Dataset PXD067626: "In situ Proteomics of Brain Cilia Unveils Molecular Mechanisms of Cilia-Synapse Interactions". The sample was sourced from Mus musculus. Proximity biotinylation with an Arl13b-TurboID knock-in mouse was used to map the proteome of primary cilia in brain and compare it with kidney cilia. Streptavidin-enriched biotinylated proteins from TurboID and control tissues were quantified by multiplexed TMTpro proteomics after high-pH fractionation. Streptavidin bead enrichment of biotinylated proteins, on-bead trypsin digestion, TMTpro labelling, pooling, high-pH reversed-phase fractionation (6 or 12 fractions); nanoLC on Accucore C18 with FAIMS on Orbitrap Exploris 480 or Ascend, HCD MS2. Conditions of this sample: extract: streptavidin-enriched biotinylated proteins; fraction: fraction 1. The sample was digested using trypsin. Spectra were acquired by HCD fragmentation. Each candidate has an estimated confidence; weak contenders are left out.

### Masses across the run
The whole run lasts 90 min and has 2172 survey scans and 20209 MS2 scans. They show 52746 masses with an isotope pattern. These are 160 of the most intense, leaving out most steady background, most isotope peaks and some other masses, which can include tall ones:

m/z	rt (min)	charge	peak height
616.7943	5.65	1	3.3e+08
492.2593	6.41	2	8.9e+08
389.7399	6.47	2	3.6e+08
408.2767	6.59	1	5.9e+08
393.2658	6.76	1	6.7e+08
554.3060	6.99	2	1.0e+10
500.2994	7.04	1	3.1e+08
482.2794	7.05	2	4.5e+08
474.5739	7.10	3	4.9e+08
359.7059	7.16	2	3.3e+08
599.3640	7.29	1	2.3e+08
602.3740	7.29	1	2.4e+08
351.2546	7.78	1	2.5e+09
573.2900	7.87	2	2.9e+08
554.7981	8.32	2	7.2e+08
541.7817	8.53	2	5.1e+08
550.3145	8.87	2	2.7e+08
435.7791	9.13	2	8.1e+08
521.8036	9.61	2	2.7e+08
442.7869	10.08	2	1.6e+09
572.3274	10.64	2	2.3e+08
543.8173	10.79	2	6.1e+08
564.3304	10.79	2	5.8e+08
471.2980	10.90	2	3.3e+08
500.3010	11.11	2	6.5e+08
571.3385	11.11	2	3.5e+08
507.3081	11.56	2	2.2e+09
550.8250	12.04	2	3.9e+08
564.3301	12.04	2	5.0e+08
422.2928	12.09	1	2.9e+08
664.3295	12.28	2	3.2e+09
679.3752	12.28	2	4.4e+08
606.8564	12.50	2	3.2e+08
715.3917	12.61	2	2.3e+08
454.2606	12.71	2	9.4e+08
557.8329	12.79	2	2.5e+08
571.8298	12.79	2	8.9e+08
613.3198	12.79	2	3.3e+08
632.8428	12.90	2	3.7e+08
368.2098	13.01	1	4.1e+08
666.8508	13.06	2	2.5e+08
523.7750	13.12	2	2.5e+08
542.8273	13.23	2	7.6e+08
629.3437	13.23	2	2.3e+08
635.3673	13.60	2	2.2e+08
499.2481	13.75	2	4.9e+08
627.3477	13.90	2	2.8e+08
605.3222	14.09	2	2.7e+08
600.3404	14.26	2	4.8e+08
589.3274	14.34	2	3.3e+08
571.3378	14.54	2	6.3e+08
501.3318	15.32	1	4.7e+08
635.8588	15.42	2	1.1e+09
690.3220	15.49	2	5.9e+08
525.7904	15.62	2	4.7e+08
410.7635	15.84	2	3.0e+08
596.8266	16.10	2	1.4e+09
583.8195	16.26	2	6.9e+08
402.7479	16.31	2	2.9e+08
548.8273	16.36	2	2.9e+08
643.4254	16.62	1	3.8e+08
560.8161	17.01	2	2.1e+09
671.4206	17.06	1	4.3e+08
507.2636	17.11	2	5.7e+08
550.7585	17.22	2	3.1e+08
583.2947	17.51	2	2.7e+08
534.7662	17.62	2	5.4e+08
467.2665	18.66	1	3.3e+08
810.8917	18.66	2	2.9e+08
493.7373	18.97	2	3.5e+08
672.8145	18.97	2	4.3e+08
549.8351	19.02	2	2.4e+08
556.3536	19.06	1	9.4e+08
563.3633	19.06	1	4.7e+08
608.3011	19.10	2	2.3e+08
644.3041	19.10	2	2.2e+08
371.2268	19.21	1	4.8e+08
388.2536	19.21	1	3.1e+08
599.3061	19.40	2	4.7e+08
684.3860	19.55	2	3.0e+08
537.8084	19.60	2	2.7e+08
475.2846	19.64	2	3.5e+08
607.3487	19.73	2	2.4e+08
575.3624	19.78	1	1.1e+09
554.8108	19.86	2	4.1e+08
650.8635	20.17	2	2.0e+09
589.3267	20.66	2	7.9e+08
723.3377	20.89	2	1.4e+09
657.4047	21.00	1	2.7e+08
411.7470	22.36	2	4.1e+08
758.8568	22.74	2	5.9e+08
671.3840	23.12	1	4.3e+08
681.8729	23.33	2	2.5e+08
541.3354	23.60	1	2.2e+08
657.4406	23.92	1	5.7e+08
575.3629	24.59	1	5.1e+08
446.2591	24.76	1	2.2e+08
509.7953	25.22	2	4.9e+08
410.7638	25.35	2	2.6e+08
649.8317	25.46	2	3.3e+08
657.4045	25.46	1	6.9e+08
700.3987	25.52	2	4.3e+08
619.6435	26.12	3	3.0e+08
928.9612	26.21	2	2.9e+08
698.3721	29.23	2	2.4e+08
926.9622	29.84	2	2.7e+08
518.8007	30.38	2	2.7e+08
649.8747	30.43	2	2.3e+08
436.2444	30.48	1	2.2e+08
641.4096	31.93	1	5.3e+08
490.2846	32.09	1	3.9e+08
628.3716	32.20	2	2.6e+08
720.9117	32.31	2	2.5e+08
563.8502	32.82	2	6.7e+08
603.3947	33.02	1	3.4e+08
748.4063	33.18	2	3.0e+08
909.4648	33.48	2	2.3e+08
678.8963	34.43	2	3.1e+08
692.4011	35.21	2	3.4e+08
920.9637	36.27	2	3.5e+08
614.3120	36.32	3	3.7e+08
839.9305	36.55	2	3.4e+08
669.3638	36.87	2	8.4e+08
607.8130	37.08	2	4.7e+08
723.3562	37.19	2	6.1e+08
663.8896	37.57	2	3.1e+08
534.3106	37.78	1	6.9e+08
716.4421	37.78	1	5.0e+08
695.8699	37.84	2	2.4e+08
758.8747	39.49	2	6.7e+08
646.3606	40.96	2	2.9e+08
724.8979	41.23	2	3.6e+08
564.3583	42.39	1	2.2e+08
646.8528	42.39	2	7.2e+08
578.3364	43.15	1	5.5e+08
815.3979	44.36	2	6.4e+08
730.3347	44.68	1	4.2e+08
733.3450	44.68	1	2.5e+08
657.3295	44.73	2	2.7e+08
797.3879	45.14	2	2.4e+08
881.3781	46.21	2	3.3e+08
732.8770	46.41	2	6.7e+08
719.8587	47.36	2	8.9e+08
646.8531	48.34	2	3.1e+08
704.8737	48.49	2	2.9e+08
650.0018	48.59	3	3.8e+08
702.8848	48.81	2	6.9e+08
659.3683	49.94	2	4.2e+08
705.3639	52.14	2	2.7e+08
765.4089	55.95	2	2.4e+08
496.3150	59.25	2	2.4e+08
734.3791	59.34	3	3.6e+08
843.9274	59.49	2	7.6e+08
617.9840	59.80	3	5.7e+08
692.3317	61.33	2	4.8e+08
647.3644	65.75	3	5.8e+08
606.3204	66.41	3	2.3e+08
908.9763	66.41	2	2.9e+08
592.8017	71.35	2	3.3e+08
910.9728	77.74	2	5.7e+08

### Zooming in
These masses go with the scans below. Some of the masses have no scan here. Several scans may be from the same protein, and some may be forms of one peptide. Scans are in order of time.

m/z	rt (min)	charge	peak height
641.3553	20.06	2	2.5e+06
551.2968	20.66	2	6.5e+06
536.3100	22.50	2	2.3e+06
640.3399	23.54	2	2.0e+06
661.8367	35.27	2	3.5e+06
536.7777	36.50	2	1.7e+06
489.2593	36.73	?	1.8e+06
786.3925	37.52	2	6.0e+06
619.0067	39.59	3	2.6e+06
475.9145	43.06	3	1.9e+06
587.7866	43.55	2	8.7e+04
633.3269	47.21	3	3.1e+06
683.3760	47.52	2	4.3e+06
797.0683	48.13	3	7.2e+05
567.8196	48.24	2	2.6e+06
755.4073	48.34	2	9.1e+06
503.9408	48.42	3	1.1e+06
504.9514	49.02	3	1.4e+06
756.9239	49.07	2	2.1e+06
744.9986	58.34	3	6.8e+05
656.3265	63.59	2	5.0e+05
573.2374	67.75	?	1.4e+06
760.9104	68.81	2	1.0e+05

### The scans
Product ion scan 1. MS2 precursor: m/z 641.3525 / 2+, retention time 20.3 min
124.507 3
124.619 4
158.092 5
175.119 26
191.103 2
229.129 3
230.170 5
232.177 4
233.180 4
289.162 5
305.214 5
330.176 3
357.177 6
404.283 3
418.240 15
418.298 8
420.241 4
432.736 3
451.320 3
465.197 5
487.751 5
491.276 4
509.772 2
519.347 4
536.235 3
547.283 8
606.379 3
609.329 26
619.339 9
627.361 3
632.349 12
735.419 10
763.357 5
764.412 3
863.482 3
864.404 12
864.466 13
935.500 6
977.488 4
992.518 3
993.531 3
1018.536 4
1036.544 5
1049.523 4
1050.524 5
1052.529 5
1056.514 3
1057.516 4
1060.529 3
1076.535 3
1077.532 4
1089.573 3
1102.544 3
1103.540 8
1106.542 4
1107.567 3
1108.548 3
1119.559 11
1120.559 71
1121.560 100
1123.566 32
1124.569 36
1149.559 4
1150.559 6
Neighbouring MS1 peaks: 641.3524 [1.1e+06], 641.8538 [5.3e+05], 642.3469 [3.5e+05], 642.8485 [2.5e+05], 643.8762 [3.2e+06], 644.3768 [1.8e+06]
Fragment ions: 175.119 -> y1+, 418.240 -> y4+, 547.283 -> y5+, 763.357 -> y7+, 864.404 -> y8+, 418.298 -> b1+, 519.347 -> b2+, 606.379 -> b3+, 735.419 -> b4+, 864.466 -> b5+, 935.500 -> b6+, 1036.544 -> b7+, 158.092 -> y1-NH3+, 229.129 -> y2-NH3+, 330.176 -> y3-NH3+, 1018.536 -> b7-H2O+, 1089.573 -> b8-H2O+, 632.349 -> p-H2O++, 305.214 -> cleaved tag
Call: (tmtpro)-LTSEEATAR
Confidence: almost certain
Other possibilities: none

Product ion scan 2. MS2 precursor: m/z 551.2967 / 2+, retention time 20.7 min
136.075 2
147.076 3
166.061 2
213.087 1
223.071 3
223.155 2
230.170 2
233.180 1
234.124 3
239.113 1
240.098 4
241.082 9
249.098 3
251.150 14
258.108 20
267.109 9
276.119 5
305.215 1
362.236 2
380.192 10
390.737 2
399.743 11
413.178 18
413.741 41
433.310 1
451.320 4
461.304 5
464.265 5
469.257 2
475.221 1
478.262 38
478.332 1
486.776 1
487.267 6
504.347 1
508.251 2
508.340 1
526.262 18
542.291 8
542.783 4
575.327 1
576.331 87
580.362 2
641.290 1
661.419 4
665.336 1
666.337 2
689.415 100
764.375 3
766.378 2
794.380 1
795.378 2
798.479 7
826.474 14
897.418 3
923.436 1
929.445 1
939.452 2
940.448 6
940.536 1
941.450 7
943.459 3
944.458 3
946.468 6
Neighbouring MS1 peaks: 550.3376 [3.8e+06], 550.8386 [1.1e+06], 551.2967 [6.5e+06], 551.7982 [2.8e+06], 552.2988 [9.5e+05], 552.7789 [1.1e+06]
Fragment ions: 147.076 -> y1+, 276.119 -> y2+, 413.178 -> y3+, 526.262 -> y4+, 641.290 -> y5+, 362.236 -> b1+, 461.304 -> b2+, 576.331 -> b3+, 689.415 -> b4+, 826.474 -> b5+, 413.741 -> b5++, 478.262 -> b6++, 258.108 -> y2-H2O+, 508.251 -> y4-H2O+, 469.257 -> b6-H2O++, 433.310 -> a2+, 661.419 -> a4+, 798.479 -> a5+, 542.291 -> p-H2O++, 542.783 -> p-NH3++, 223.155 -> internal LH-CO, 239.113 -> internal HE-CO, 249.098 -> internal HE-H2O, 251.150 -> internal LH, 267.109 -> internal HE, 380.192 -> internal LHE, 305.215 -> cleaved tag
Call: (tmtpro)-GVDLHEQ
Confidence: almost certain
Other possibilities: none

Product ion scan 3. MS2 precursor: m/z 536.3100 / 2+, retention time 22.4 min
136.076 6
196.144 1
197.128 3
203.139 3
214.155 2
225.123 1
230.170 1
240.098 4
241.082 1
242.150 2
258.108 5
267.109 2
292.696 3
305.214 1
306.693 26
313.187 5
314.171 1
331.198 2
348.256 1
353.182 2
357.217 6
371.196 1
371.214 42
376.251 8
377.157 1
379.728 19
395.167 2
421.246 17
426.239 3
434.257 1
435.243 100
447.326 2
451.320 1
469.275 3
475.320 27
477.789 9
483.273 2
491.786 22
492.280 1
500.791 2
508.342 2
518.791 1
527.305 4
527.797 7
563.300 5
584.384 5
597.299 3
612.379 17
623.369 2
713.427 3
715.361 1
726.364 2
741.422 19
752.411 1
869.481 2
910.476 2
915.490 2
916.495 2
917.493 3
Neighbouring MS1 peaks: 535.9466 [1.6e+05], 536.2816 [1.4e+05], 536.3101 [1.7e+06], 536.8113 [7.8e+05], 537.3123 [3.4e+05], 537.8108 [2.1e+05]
Fragment ions: 203.139 -> y2+, 331.198 -> y3+, 597.299 -> y5+, 376.251 -> b1+, 475.320 -> b2+, 612.379 -> b3+, 741.422 -> b4+, 371.214 -> b4++, 869.481 -> b5+, 435.243 -> b5++, 491.786 -> b6++, 313.187 -> y3-H2O+, 314.171 -> y3-NH3+, 426.239 -> b5-H2O++, 483.273 -> b6-NH3++, 348.256 -> a1+, 447.326 -> a2+, 584.384 -> a3+, 713.427 -> a4+, 527.305 -> p-H2O++, 527.797 -> p-NH3++, 214.155 -> internal QL-CO, 240.098 -> internal EQ-H2O, 242.150 -> internal QL, 258.108 -> internal EQ, 267.109 -> internal HE, 377.157 -> internal HEQ-H2O, 395.167 -> internal HEQ, 305.214 -> cleaved tag
Call: (tmtpro)-AVHEQLA
Confidence: almost certain
Other possibilities: none

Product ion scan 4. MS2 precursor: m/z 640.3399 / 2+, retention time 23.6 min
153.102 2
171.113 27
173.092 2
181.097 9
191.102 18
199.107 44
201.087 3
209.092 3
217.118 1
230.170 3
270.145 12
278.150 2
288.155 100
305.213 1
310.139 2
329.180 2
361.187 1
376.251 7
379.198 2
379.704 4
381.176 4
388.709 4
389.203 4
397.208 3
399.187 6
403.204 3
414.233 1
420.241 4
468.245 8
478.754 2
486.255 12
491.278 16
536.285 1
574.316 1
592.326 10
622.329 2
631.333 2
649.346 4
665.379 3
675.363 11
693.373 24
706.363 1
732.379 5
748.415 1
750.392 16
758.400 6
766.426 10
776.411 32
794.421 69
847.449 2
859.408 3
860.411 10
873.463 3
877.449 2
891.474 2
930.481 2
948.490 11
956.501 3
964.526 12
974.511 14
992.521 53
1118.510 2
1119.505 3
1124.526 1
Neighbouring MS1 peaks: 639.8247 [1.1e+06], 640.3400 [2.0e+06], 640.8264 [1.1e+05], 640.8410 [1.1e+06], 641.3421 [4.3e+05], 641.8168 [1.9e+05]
Fragment ions: 191.102 -> y2+, 288.155 -> y3+, 389.203 -> y4+, 486.255 -> y5+, 376.251 -> b1+, 491.278 -> b2+, 592.326 -> b3+, 693.373 -> b4+, 794.421 -> b5+, 891.474 -> b6+, 992.521 -> b7+, 173.092 -> y2-H2O+, 270.145 -> y3-H2O+, 468.245 -> y5-H2O+, 574.316 -> b3-H2O+, 675.363 -> b4-H2O+, 776.411 -> b5-H2O+, 873.463 -> b6-H2O+, 974.511 -> b7-H2O+, 665.379 -> a4+, 766.426 -> a5+, 964.526 -> a7+, 631.333 -> p-H2O++, 171.113 -> internal TP-CO, 181.097 -> internal TP-H2O, 199.107 -> internal TP, 397.208 -> internal TPTP, 305.213 -> cleaved tag
Call: (tmtpro)-ADTTTPTPTA
Confidence: almost certain
Other possibilities: none

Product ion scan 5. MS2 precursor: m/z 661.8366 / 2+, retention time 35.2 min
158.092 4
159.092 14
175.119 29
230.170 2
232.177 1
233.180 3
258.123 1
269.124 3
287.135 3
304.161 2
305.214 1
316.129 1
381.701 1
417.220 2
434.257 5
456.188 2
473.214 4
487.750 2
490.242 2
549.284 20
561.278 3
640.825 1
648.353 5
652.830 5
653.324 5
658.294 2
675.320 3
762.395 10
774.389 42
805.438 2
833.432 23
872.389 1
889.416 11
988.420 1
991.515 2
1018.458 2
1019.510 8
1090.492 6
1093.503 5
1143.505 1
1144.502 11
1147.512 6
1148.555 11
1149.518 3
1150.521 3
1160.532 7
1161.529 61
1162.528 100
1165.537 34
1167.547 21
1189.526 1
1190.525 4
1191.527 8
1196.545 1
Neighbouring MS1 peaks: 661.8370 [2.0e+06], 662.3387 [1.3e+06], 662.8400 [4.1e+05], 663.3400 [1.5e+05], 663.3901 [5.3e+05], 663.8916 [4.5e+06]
Fragment ions: 175.119 -> y1+, 304.161 -> y2+, 490.242 -> y3+, 561.278 -> y4+, 675.320 -> y5+, 774.389 -> y6+, 889.416 -> y7+, 434.257 -> b1+, 549.284 -> b2+, 648.353 -> b3+, 762.395 -> b4+, 833.432 -> b5+, 1019.510 -> b6+, 1148.555 -> b7+, 158.092 -> y1-NH3+, 287.135 -> y2-NH3+, 473.214 -> y3-NH3+, 658.294 -> y5-NH3+, 872.389 -> y7-NH3+, 805.438 -> a5+, 991.515 -> a6+, 652.830 -> p-H2O++, 653.324 -> p-NH3++, 258.123 -> internal AW, 316.129 -> internal WE, 159.092 -> immonium W, 305.214 -> cleaved tag
Call: (tmtpro)-EDVNAWER
Confidence: almost certain
Other possibilities: none

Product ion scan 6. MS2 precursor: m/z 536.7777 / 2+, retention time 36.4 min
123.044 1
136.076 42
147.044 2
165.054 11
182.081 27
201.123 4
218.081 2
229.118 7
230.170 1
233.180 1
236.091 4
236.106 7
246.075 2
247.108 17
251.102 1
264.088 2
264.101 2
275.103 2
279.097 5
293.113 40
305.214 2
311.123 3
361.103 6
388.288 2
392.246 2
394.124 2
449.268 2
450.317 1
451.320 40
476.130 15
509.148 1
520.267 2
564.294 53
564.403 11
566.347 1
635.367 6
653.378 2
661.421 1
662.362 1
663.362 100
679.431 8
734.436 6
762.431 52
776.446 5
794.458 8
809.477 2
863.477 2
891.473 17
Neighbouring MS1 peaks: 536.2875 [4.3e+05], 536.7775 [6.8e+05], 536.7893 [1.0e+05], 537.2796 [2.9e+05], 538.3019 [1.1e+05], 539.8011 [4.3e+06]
Fragment ions: 182.081 -> y1+, 311.123 -> y2+, 392.246 -> b1+, 449.268 -> b2+, 564.294 -> b3+, 663.362 -> b4+, 762.431 -> b5+, 891.473 -> b6+, 293.113 -> y2-H2O+, 635.367 -> a4+, 734.436 -> a5+, 863.477 -> a6+, 201.123 -> internal VE-CO, 229.118 -> internal VE, 136.076 -> immonium Y, 305.214 -> cleaved tag
Call: (tmtpro)-SGDVVEY
Confidence: almost certain
Other possibilities: none

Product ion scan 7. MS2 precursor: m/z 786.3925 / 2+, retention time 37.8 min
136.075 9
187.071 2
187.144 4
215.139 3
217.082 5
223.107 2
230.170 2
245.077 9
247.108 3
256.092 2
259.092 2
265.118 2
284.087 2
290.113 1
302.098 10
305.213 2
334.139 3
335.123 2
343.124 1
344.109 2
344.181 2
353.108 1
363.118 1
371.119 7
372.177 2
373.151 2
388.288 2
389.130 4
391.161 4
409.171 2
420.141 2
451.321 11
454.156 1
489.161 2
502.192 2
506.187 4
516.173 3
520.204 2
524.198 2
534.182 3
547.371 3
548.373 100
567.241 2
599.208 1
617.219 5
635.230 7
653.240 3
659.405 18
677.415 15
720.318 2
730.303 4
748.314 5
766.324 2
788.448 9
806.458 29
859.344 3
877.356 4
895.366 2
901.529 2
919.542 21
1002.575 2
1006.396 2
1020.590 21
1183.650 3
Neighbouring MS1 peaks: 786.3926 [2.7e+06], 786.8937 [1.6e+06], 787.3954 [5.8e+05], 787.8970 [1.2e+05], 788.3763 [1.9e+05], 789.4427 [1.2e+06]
Fragment ions: 451.321 -> y1+, 548.373 -> y2+, 677.415 -> y3+, 806.458 -> y4+, 919.542 -> y5+, 1020.590 -> y6+, 1183.650 -> y7+, 245.077 -> b2+, 302.098 -> b3+, 389.130 -> b4+, 653.240 -> b6+, 766.324 -> b7+, 895.366 -> b8+, 659.405 -> y3-H2O+, 788.448 -> y4-H2O+, 901.529 -> y5-H2O+, 1002.575 -> y6-H2O+, 284.087 -> b3-H2O+, 371.119 -> b4-H2O+, 534.182 -> b5-H2O+, 635.230 -> b6-H2O+, 748.314 -> b7-H2O+, 877.356 -> b8-H2O+, 1006.396 -> b9-H2O+, 217.082 -> a2+, 187.071 -> internal EG, 187.144 -> internal TL-CO, 215.139 -> internal TL, 247.108 -> internal YT-H2O, 259.092 -> internal EE, 265.118 -> internal YT, 344.181 -> internal TLE, 372.177 -> internal LEE, 409.171 -> internal GSYT, 136.075 -> immonium Y, 305.213 -> cleaved tag
Call: DEGSYTLEEPK(tmtpro)
Confidence: almost certain
Other possibilities: none

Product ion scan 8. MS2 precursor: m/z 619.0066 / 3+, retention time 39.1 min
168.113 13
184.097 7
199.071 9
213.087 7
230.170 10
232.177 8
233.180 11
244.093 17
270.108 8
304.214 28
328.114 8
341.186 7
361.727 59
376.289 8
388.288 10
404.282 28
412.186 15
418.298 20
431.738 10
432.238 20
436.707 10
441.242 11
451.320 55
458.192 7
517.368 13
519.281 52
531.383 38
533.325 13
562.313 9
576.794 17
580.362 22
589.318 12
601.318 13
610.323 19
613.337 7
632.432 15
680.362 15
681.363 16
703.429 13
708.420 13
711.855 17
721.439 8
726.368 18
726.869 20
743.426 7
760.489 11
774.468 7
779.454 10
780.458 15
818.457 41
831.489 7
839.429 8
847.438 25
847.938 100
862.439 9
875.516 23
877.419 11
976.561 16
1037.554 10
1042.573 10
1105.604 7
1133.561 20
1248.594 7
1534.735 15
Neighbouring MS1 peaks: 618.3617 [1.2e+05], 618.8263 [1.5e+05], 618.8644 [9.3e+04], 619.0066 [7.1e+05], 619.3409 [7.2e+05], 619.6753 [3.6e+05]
Fragment ions: 451.320 -> y1+, 304.214 -> y2++, 361.727 -> y3++, 1037.554 -> y6+, 519.281 -> y6++, 576.794 -> y7++, 726.368 -> y10++, 404.282 -> b1+, 517.368 -> b2+, 703.429 -> b4+, 818.457 -> b5+, 1133.561 -> b8+, 1248.594 -> b9+, 376.289 -> a1+, 613.337 -> p-NH3+++, 726.869 -> y10++ isotope
Call: (tmtpro)-VIGEN(deam)AEDDRK(tmtpro)
Confidence: almost certain
Other possibilities: none

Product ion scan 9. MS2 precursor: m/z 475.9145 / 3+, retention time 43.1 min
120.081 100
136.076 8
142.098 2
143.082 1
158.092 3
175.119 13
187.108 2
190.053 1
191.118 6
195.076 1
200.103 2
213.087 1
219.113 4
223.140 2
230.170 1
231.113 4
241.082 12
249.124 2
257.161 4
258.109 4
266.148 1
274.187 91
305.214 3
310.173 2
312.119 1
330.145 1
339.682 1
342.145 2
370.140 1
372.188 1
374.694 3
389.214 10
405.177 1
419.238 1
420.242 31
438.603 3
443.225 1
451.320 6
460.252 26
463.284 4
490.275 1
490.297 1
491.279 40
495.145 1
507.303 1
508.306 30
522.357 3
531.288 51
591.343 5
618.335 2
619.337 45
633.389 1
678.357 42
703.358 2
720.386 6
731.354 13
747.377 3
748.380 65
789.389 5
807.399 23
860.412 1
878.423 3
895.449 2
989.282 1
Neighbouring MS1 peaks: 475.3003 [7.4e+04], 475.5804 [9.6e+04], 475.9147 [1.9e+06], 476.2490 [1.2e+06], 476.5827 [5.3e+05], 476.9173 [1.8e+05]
Fragment ions: 175.119 -> y1+, 274.187 -> y2+, 389.214 -> y3+, 460.252 -> y4+, 531.288 -> y5+, 266.148 -> y5++, 678.357 -> y6+, 339.682 -> y6++, 807.399 -> y7+, 420.242 -> b1+, 491.279 -> b2+, 619.337 -> b3+, 748.380 -> b4+, 895.449 -> b5+, 158.092 -> y1-NH3+, 257.161 -> y2-NH3+, 372.188 -> y3-NH3+, 443.225 -> y4-NH3+, 789.389 -> y7-H2O+, 731.354 -> b4-NH3+, 878.423 -> b5-NH3+, 463.284 -> a2+, 591.343 -> a3+, 720.386 -> a4+, 143.082 -> internal AA, 191.118 -> internal FA-CO, 200.103 -> internal AQ, 219.113 -> internal FA, 258.109 -> internal QE, 405.177 -> internal QEF, 120.081 -> immonium F, 305.214 -> cleaved tag
Call: (tmtpro)-DAQEFAADVR
Confidence: almost certain
Other possibilities: none

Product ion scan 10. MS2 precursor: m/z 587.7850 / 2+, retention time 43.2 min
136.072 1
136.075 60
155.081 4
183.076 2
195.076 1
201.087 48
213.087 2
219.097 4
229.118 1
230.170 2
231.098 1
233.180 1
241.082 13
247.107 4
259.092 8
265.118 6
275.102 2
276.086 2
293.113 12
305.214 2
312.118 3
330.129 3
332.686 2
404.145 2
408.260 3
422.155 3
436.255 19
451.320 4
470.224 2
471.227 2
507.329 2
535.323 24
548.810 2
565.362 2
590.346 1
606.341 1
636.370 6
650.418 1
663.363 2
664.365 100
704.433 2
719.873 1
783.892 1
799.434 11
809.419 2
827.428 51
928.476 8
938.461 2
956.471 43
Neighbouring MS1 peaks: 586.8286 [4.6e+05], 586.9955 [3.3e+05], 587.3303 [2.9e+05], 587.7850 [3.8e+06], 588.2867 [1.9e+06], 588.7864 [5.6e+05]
Fragment ions: 219.097 -> y2+, 436.255 -> b1+, 535.323 -> b2+, 664.365 -> b3+, 827.428 -> b4+, 956.471 -> b5+, 201.087 -> y2-H2O+, 330.129 -> y3-H2O+, 809.419 -> b4-H2O+, 938.461 -> b5-H2O+, 408.260 -> a1+, 507.329 -> a2+, 636.370 -> a3+, 799.434 -> a4+, 928.476 -> a5+, 229.118 -> internal VE, 231.098 -> internal EE-CO, 241.082 -> internal EE-H2O, 259.092 -> internal EE, 265.118 -> internal EY-CO, 275.102 -> internal EY-H2O, 293.113 -> internal EY, 404.145 -> internal EYE-H2O, 422.155 -> internal EYE, 136.075 -> immonium Y, 305.214 -> cleaved tag
Call: (tmtpro)-MVEYEEA
Confidence: highly likely
Other possibilities: none

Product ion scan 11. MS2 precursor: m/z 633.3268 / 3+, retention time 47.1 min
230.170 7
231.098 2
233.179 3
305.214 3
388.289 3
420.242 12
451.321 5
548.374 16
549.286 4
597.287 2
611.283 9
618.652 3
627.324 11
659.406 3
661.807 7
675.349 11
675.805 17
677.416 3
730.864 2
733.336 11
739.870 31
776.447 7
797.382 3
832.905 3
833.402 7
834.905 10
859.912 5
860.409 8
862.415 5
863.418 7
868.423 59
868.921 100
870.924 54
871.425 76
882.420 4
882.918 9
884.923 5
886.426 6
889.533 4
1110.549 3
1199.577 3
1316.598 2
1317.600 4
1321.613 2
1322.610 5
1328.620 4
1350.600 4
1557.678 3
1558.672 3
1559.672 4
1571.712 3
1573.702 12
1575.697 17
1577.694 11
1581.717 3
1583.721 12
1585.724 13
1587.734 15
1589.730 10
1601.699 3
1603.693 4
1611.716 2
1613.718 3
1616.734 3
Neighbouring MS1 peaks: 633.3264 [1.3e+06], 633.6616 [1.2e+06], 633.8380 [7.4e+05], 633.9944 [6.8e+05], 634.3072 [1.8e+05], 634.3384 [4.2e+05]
Fragment ions: 451.321 -> y1+, 548.374 -> y2+, 677.416 -> y3+, 675.349 -> y9++, 739.870 -> y10++, 420.242 -> b1+, 549.286 -> b2+, 1350.600 -> b9+, 659.406 -> y3-H2O+, 730.864 -> y10-H2O++, 1322.610 -> a9+, 627.324 -> p-H2O+++, 305.214 -> cleaved tag
Call: (tmtpro)-DEGSYTLEEPK(tmtpro) with a sodium ion in place of a proton (+21.982 Da) (unlocalised)
Confidence: about even
Other possibilities: none

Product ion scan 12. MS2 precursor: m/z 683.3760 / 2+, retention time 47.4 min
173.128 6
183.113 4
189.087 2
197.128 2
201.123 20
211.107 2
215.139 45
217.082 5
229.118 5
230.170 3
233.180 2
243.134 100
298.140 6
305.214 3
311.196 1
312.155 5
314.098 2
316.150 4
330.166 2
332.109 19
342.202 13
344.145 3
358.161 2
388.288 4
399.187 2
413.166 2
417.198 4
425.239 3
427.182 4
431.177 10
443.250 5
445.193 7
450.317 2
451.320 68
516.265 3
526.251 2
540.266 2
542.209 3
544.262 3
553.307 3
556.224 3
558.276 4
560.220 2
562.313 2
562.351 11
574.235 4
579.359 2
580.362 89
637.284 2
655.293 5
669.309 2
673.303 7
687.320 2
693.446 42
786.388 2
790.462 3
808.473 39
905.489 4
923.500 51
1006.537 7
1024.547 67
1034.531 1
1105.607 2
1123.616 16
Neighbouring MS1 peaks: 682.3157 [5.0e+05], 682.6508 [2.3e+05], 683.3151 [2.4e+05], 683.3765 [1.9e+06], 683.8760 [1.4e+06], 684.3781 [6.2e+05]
Fragment ions: 451.320 -> y1+, 580.362 -> y2+, 693.446 -> y3+, 808.473 -> y4+, 923.500 -> y5+, 1024.547 -> y6+, 1123.616 -> y7+, 562.313 -> y7++, 243.134 -> b2+, 342.202 -> b3+, 443.250 -> b4+, 558.276 -> b5+, 673.303 -> b6+, 786.388 -> b7+, 562.351 -> y2-H2O+, 790.462 -> y4-H2O+, 905.489 -> y5-H2O+, 1006.537 -> y6-H2O+, 1105.607 -> y7-H2O+, 553.307 -> y7-H2O++, 425.239 -> b4-H2O+, 540.266 -> b5-H2O+, 655.293 -> b6-H2O+, 215.139 -> a2+, 173.128 -> internal VT-CO, 183.113 -> internal VT-H2O, 189.087 -> internal TD-CO, 201.123 -> internal VT, 211.107 -> internal EV-H2O, 217.082 -> internal TD, 229.118 -> internal EV, 298.140 -> internal VTD-H2O, 312.155 -> internal EVT-H2O, 314.098 -> internal TDD-H2O, 316.150 -> internal VTD, 330.166 -> internal EVT, 332.109 -> internal TDD, 344.145 -> internal DDL, 358.161 -> internal DLE, 431.177 -> internal VTDD, 445.193 -> internal EVTD, 305.214 -> cleaved tag
Call: LEVTDDLEK(tmtpro)
Confidence: almost certain
Other possibilities: none

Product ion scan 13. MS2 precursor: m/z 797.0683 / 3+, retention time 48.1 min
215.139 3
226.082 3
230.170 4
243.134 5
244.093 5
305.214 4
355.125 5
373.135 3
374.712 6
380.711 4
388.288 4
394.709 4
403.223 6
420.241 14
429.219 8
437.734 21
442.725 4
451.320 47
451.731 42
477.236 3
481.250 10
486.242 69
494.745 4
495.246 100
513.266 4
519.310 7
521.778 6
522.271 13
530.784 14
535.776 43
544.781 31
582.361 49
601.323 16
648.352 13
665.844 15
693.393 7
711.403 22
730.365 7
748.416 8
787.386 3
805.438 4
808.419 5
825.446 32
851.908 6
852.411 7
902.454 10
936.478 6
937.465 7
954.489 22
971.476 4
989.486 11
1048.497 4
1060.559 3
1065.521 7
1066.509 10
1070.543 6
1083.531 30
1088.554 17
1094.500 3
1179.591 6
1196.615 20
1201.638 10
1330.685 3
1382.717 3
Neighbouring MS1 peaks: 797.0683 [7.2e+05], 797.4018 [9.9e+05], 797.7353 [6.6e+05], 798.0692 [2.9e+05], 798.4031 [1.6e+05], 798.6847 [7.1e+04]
Fragment ions: none
Call: no reliable match

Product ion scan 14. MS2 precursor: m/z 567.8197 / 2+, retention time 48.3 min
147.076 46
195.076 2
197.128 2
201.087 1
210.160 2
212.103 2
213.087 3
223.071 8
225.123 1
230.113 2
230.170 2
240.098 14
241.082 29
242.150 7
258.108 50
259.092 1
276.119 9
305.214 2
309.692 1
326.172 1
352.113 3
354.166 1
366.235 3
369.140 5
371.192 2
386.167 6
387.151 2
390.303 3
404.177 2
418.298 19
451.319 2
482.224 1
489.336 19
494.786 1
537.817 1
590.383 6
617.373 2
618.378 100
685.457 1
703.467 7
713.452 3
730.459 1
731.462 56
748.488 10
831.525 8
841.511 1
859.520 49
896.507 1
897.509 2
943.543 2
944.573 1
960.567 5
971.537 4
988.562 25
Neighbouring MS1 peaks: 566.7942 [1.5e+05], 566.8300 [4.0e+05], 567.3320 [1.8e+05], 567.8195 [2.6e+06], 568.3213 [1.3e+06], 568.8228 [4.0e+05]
Fragment ions: 147.076 -> y1+, 276.119 -> y2+, 404.177 -> y3+, 418.298 -> b1+, 489.336 -> b2+, 618.378 -> b3+, 731.462 -> b4+, 859.520 -> b5+, 988.562 -> b6+, 258.108 -> y2-H2O+, 259.092 -> y2-NH3+, 386.167 -> y3-H2O+, 387.151 -> y3-NH3+, 713.452 -> b4-H2O+, 841.511 -> b5-H2O+, 971.537 -> b6-NH3+, 390.303 -> a1+, 590.383 -> a3+, 703.467 -> a4+, 831.525 -> a5+, 960.567 -> a6+, 201.087 -> internal AE, 242.150 -> internal LQ, 371.192 -> internal ELQ, 305.214 -> cleaved tag
Call: (tmtpro)-LAELQEQ
Confidence: almost certain
Other possibilities: none

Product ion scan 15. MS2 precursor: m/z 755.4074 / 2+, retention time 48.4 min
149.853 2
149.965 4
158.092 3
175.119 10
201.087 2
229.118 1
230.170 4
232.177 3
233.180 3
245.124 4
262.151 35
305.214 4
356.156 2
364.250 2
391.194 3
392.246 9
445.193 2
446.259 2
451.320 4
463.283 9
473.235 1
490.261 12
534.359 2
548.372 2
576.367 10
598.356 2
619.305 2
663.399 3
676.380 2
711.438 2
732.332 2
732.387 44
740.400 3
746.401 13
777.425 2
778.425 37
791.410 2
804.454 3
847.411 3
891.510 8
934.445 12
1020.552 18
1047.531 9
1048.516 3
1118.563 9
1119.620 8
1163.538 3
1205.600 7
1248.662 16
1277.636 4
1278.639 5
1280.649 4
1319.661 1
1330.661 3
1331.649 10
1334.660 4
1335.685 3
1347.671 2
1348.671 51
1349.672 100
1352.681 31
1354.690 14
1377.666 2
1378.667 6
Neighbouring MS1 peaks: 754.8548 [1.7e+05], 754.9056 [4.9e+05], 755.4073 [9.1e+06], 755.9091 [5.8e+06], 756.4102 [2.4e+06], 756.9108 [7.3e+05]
Fragment ions: 175.119 -> y1+, 262.151 -> y2+, 391.194 -> y3+, 490.261 -> y4+, 619.305 -> y5+, 732.387 -> y6+, 847.411 -> y7+, 934.445 -> y8+, 1047.531 -> y9+, 1118.563 -> y10+, 392.246 -> b1+, 463.283 -> b2+, 576.367 -> b3+, 663.399 -> b4+, 778.425 -> b5+, 891.510 -> b6+, 1020.552 -> b7+, 1119.620 -> b8+, 1248.662 -> b9+, 1335.685 -> b10+, 158.092 -> y1-NH3+, 245.124 -> y2-NH3+, 473.235 -> y4-NH3+, 364.250 -> a1+, 548.372 -> a3+, 746.401 -> p-H2O++, 229.118 -> internal DI, 445.193 -> internal SDIE, 305.214 -> cleaved tag
Call: (tmtpro)-SAISDIEVESR
Confidence: almost certain
Other possibilities: none

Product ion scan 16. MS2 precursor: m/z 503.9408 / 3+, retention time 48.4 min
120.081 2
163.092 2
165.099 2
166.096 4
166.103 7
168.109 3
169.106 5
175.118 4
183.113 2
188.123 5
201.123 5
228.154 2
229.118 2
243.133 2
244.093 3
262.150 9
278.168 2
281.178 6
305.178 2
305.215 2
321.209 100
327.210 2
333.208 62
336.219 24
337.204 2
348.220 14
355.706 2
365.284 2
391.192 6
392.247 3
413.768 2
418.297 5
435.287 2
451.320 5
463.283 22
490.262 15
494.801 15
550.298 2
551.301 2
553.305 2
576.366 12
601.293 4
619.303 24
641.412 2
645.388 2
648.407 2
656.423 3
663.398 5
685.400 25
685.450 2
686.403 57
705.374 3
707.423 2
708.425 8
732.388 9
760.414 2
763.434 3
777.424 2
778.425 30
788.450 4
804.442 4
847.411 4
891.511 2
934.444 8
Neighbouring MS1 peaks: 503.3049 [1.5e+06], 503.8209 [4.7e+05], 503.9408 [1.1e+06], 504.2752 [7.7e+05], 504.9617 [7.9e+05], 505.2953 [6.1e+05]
The same neutral mass as scan 15, at another charge and at about the same time. Shared peaks include that scan's y1+, y2+, y3+, y4+, y5+, y6+, y7+ and y8+.
Fragment ions: 175.118 -> y1+, 262.150 -> y2+, 391.192 -> y3+, 490.262 -> y4+, 619.303 -> y5+, 732.388 -> y6+, 847.411 -> y7+, 934.444 -> y8+, 392.247 -> b1+, 463.283 -> b2+, 576.366 -> b3+, 663.398 -> b4+, 778.425 -> b5+, 891.511 -> b6+, 601.293 -> y5-H2O+, 645.388 -> b4-H2O+, 760.414 -> b5-H2O+, 435.287 -> a2+, 305.215 -> cleaved tag
Call: (tmtpro)-SAISDIEVESR
Confidence: almost certain
Other possibilities: none

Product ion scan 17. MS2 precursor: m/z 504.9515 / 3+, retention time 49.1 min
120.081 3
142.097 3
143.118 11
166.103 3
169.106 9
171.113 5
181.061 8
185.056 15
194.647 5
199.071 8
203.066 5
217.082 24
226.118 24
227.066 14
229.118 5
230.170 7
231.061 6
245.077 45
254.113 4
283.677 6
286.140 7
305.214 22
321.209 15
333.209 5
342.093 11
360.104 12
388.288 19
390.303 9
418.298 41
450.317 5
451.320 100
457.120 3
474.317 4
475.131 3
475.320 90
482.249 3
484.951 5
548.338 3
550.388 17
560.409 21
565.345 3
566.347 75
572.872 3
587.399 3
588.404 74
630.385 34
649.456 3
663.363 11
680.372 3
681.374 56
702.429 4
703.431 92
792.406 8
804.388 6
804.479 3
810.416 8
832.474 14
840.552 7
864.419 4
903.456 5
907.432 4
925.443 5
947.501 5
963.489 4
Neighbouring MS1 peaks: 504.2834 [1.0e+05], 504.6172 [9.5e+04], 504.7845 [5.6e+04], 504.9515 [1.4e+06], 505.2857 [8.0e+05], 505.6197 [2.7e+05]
Fragment ions: 451.320 -> y1+, 566.347 -> y2+, 283.677 -> y2++, 681.374 -> y3+, 810.416 -> y4+, 925.443 -> y5+, 418.298 -> b1+, 475.320 -> b2+, 588.404 -> b3+, 703.431 -> b4+, 832.474 -> b5+, 947.501 -> b6+, 548.338 -> y2-H2O+, 663.363 -> y3-H2O+, 792.406 -> y4-H2O+, 907.432 -> y5-H2O+, 390.303 -> a1+, 560.409 -> a3+, 804.479 -> a5+, 143.118 -> internal GI-CO, 171.113 -> internal GI, 203.066 -> internal DD-CO, 217.082 -> internal DE-CO, 227.066 -> internal DE-H2O, 229.118 -> internal ID, 231.061 -> internal DD, 245.077 -> internal DE, 286.140 -> internal GID, 342.093 -> internal DED-H2O, 360.104 -> internal DED, 475.131 -> internal DEDD, 305.214 -> cleaved tag
Call: (tmtpro)-IGIDEDDK(tmtpro)
Confidence: almost certain
Other possibilities: none

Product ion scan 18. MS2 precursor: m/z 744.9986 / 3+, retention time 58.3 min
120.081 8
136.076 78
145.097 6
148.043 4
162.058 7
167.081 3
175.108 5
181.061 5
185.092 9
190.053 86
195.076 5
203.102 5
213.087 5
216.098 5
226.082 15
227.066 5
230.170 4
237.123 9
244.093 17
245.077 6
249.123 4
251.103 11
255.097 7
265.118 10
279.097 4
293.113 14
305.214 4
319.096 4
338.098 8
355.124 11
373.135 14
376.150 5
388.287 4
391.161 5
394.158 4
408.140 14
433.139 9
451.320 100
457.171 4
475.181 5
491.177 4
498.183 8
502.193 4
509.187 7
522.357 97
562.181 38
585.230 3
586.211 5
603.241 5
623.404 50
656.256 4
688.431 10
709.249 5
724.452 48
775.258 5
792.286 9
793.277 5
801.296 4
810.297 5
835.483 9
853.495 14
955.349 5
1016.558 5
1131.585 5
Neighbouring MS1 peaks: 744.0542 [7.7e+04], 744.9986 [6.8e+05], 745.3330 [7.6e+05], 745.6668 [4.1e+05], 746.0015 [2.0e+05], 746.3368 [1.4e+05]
Fragment ions: 451.320 -> y1+, 522.357 -> y2+, 623.404 -> y3+, 724.452 -> y4+, 853.495 -> y5+, 1016.558 -> y6+, 1131.585 -> y7+, 190.053 -> b1+, 319.096 -> b2+, 433.139 -> b3+, 562.181 -> b4+, 709.249 -> b5+, 810.297 -> b6+, 835.483 -> y5-H2O+, 255.097 -> b2-CH4SO+, 498.183 -> b4-CH4SO+, 792.286 -> b6-H2O+, 793.277 -> b6-NH3+, 955.349 -> b7-H2O+, 162.058 -> a1+, 175.108 -> internal TT-CO, 185.092 -> internal TT-H2O, 203.102 -> internal TT, 216.098 -> internal EN-CO, 226.082 -> internal EN-H2O, 227.066 -> internal ED-H2O, 237.123 -> internal TY-CO, 244.093 -> internal EN, 245.077 -> internal ED, 249.123 -> internal FT, 251.103 -> internal DY-CO, 265.118 -> internal TY, 279.097 -> internal DY, 293.113 -> internal YE, 355.124 -> internal ENE-H2O, 373.135 -> internal ENE, 376.150 -> internal TYE-H2O, 391.161 -> internal NEF, 394.158 -> internal TYE, 408.140 -> internal YED, 509.187 -> internal TYED, 120.081 -> immonium F, 136.076 -> immonium Y, 305.214 -> cleaved tag
Call: (ac)-M(ox)ENEFTYEDYETTAK(tmtpro)
Confidence: almost certain
Other possibilities: none

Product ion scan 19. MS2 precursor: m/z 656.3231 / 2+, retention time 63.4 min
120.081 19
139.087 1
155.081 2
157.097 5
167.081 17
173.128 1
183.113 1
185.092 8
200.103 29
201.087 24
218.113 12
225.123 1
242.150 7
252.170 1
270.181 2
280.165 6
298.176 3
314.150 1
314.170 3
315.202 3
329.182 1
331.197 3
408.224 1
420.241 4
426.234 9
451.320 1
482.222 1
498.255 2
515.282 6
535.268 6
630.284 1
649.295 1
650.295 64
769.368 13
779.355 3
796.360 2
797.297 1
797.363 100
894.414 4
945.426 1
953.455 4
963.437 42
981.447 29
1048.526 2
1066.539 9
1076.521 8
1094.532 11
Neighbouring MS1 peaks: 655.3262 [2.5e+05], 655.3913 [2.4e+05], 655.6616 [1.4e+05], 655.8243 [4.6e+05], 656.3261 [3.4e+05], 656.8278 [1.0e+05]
Fragment ions: 218.113 -> y2+, 331.197 -> y3+, 515.282 -> y5+, 420.241 -> b1+, 535.268 -> b2+, 650.295 -> b3+, 797.363 -> b4+, 894.414 -> b5+, 981.447 -> b6+, 1094.532 -> b7+, 200.103 -> y2-H2O+, 201.087 -> y2-NH3+, 314.170 -> y3-NH3+, 498.255 -> y5-NH3+, 779.355 -> b4-H2O+, 963.437 -> b6-H2O+, 1076.521 -> b7-H2O+, 769.368 -> a4+, 953.455 -> a6+, 1066.539 -> a7+, 157.097 -> internal PS-CO, 167.081 -> internal PS-H2O, 185.092 -> internal PS, 242.150 -> internal LQ, 280.165 -> internal PSL-H2O, 298.176 -> internal PSL, 329.182 -> internal SLQ, 426.234 -> internal PSLQ, 120.081 -> immonium F
Call: (tmtpro)-DDDFPSLQA
Confidence: almost certain
Other possibilities: none

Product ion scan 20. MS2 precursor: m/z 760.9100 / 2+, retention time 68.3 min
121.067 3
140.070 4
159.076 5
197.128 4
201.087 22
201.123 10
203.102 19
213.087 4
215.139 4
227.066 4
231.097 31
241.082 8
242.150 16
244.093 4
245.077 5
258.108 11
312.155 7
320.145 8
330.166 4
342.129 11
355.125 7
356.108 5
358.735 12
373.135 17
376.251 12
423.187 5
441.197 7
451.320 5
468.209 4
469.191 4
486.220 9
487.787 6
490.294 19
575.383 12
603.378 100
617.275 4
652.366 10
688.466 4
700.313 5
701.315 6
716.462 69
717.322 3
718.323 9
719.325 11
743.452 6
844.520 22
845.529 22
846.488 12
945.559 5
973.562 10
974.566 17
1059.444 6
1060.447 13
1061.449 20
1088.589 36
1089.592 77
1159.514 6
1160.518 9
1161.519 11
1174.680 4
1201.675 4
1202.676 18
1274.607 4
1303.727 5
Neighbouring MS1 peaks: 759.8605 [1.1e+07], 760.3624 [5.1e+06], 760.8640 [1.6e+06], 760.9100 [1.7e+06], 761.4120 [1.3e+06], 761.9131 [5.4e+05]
Fragment ions: 320.145 -> y3+, 376.251 -> b1+, 490.294 -> b3+, 603.378 -> b4+, 716.462 -> b5+, 844.520 -> b6+, 973.562 -> b7+, 1088.589 -> b8+, 1201.675 -> b9+, 201.087 -> y2-H2O+, 575.383 -> a4+, 688.466 -> a5+, 312.155 -> internal DIT-H2O, 330.166 -> internal DIT, 355.125 -> internal QED-H2O, 373.135 -> internal QED, 486.220 -> internal LQED, 845.529 -> b6+ isotope
Call: (tmtpro)-AGGILQEDITEA
Confidence: almost certain
Other possibilities: none

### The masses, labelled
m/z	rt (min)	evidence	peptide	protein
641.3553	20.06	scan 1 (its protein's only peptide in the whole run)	(tmtpro)-LTSEEATAR	Nonsense-mediated mRNA decay factor (A0ABJ3HNX3) (rests on one peptide)
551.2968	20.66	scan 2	(tmtpro)-GVDLHEQ	Rab5b
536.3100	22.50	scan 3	(tmtpro)-AVHEQLA	Brd2 (or a close relative)
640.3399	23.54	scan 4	(tmtpro)-ADTTTPTPTA	Brd2
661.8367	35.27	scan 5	(tmtpro)-EDVNAWER	Aass
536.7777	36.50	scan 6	(tmtpro)-SGDVVEY	Vars2
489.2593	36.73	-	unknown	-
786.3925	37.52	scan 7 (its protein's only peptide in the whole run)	DEGSYTLEEPK(tmtpro)	Sdc3 (rests on one peptide)
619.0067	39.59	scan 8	(tmtpro)-VIGEN(deam)AEDDRK(tmtpro)	Vars2
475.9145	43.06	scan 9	(tmtpro)-DAQEFAADVR	Brd2
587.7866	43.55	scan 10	(tmtpro)-MVEYEEA	Rab5b
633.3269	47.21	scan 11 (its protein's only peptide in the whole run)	(tmtpro)-DEGSYTLEEPK(tmtpro) with a sodium ion in place of a proton (+21.982 Da) (unlocalised) (only a guess)	Sdc3, if the peptide is right (rests on one peptide)
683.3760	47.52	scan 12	LEVTDDLEK(tmtpro)	Ppm1a
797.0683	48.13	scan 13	unknown	-
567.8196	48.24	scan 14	(tmtpro)-LAELQEQ	Brd2 (or a close relative)
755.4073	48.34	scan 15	(tmtpro)-SAISDIEVESR	Vars2
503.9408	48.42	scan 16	(tmtpro)-SAISDIEVESR	Vars2
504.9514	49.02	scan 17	(tmtpro)-IGIDEDDK(tmtpro)	Brd2
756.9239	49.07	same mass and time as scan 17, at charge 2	(tmtpro)-IGIDEDDK(tmtpro)	Brd2
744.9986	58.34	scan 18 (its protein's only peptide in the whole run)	(ac)-M(ox)ENEFTYEDYETTAK(tmtpro)	Pnp (rests on one peptide)
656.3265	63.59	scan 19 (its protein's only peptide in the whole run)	(tmtpro)-DDDFPSLQA	Znf598 (rests on one peptide)
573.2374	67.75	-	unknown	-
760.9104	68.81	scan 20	(tmtpro)-AGGILQEDITEA	Aass

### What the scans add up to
- Scans 2 and 10: 2 peptides of Ras-related protein Rab-5B (Rab5b, P61021). These scans cover residues 142-148 and 198-204 of its 215 residues.
- Scans 3, 4, 9, 14 and 17: 5 peptides of Bromodomain-containing protein 2 (Brd2, Q7JJ13). These scans cover residues 282-291, 409-418, 518-524, 527-533 and 565-572 of its 798 residues. 2 of the peptides could also come from a close relative.
- Scans 5 and 20: 2 peptides of Alpha-aminoadipic semialdehyde synthase, mitochondrial (Aass, Q99K67). These scans cover residues 31-38 and 75-86 of its 926 residues.
- Scans 6, 8, 15 and 16: 3 peptides of Valine--tRNA ligase, mitochondrial (Vars2, Q3U2A8). These scans cover residues 285-295, 468-474 and 538-548 of its 1060 residues.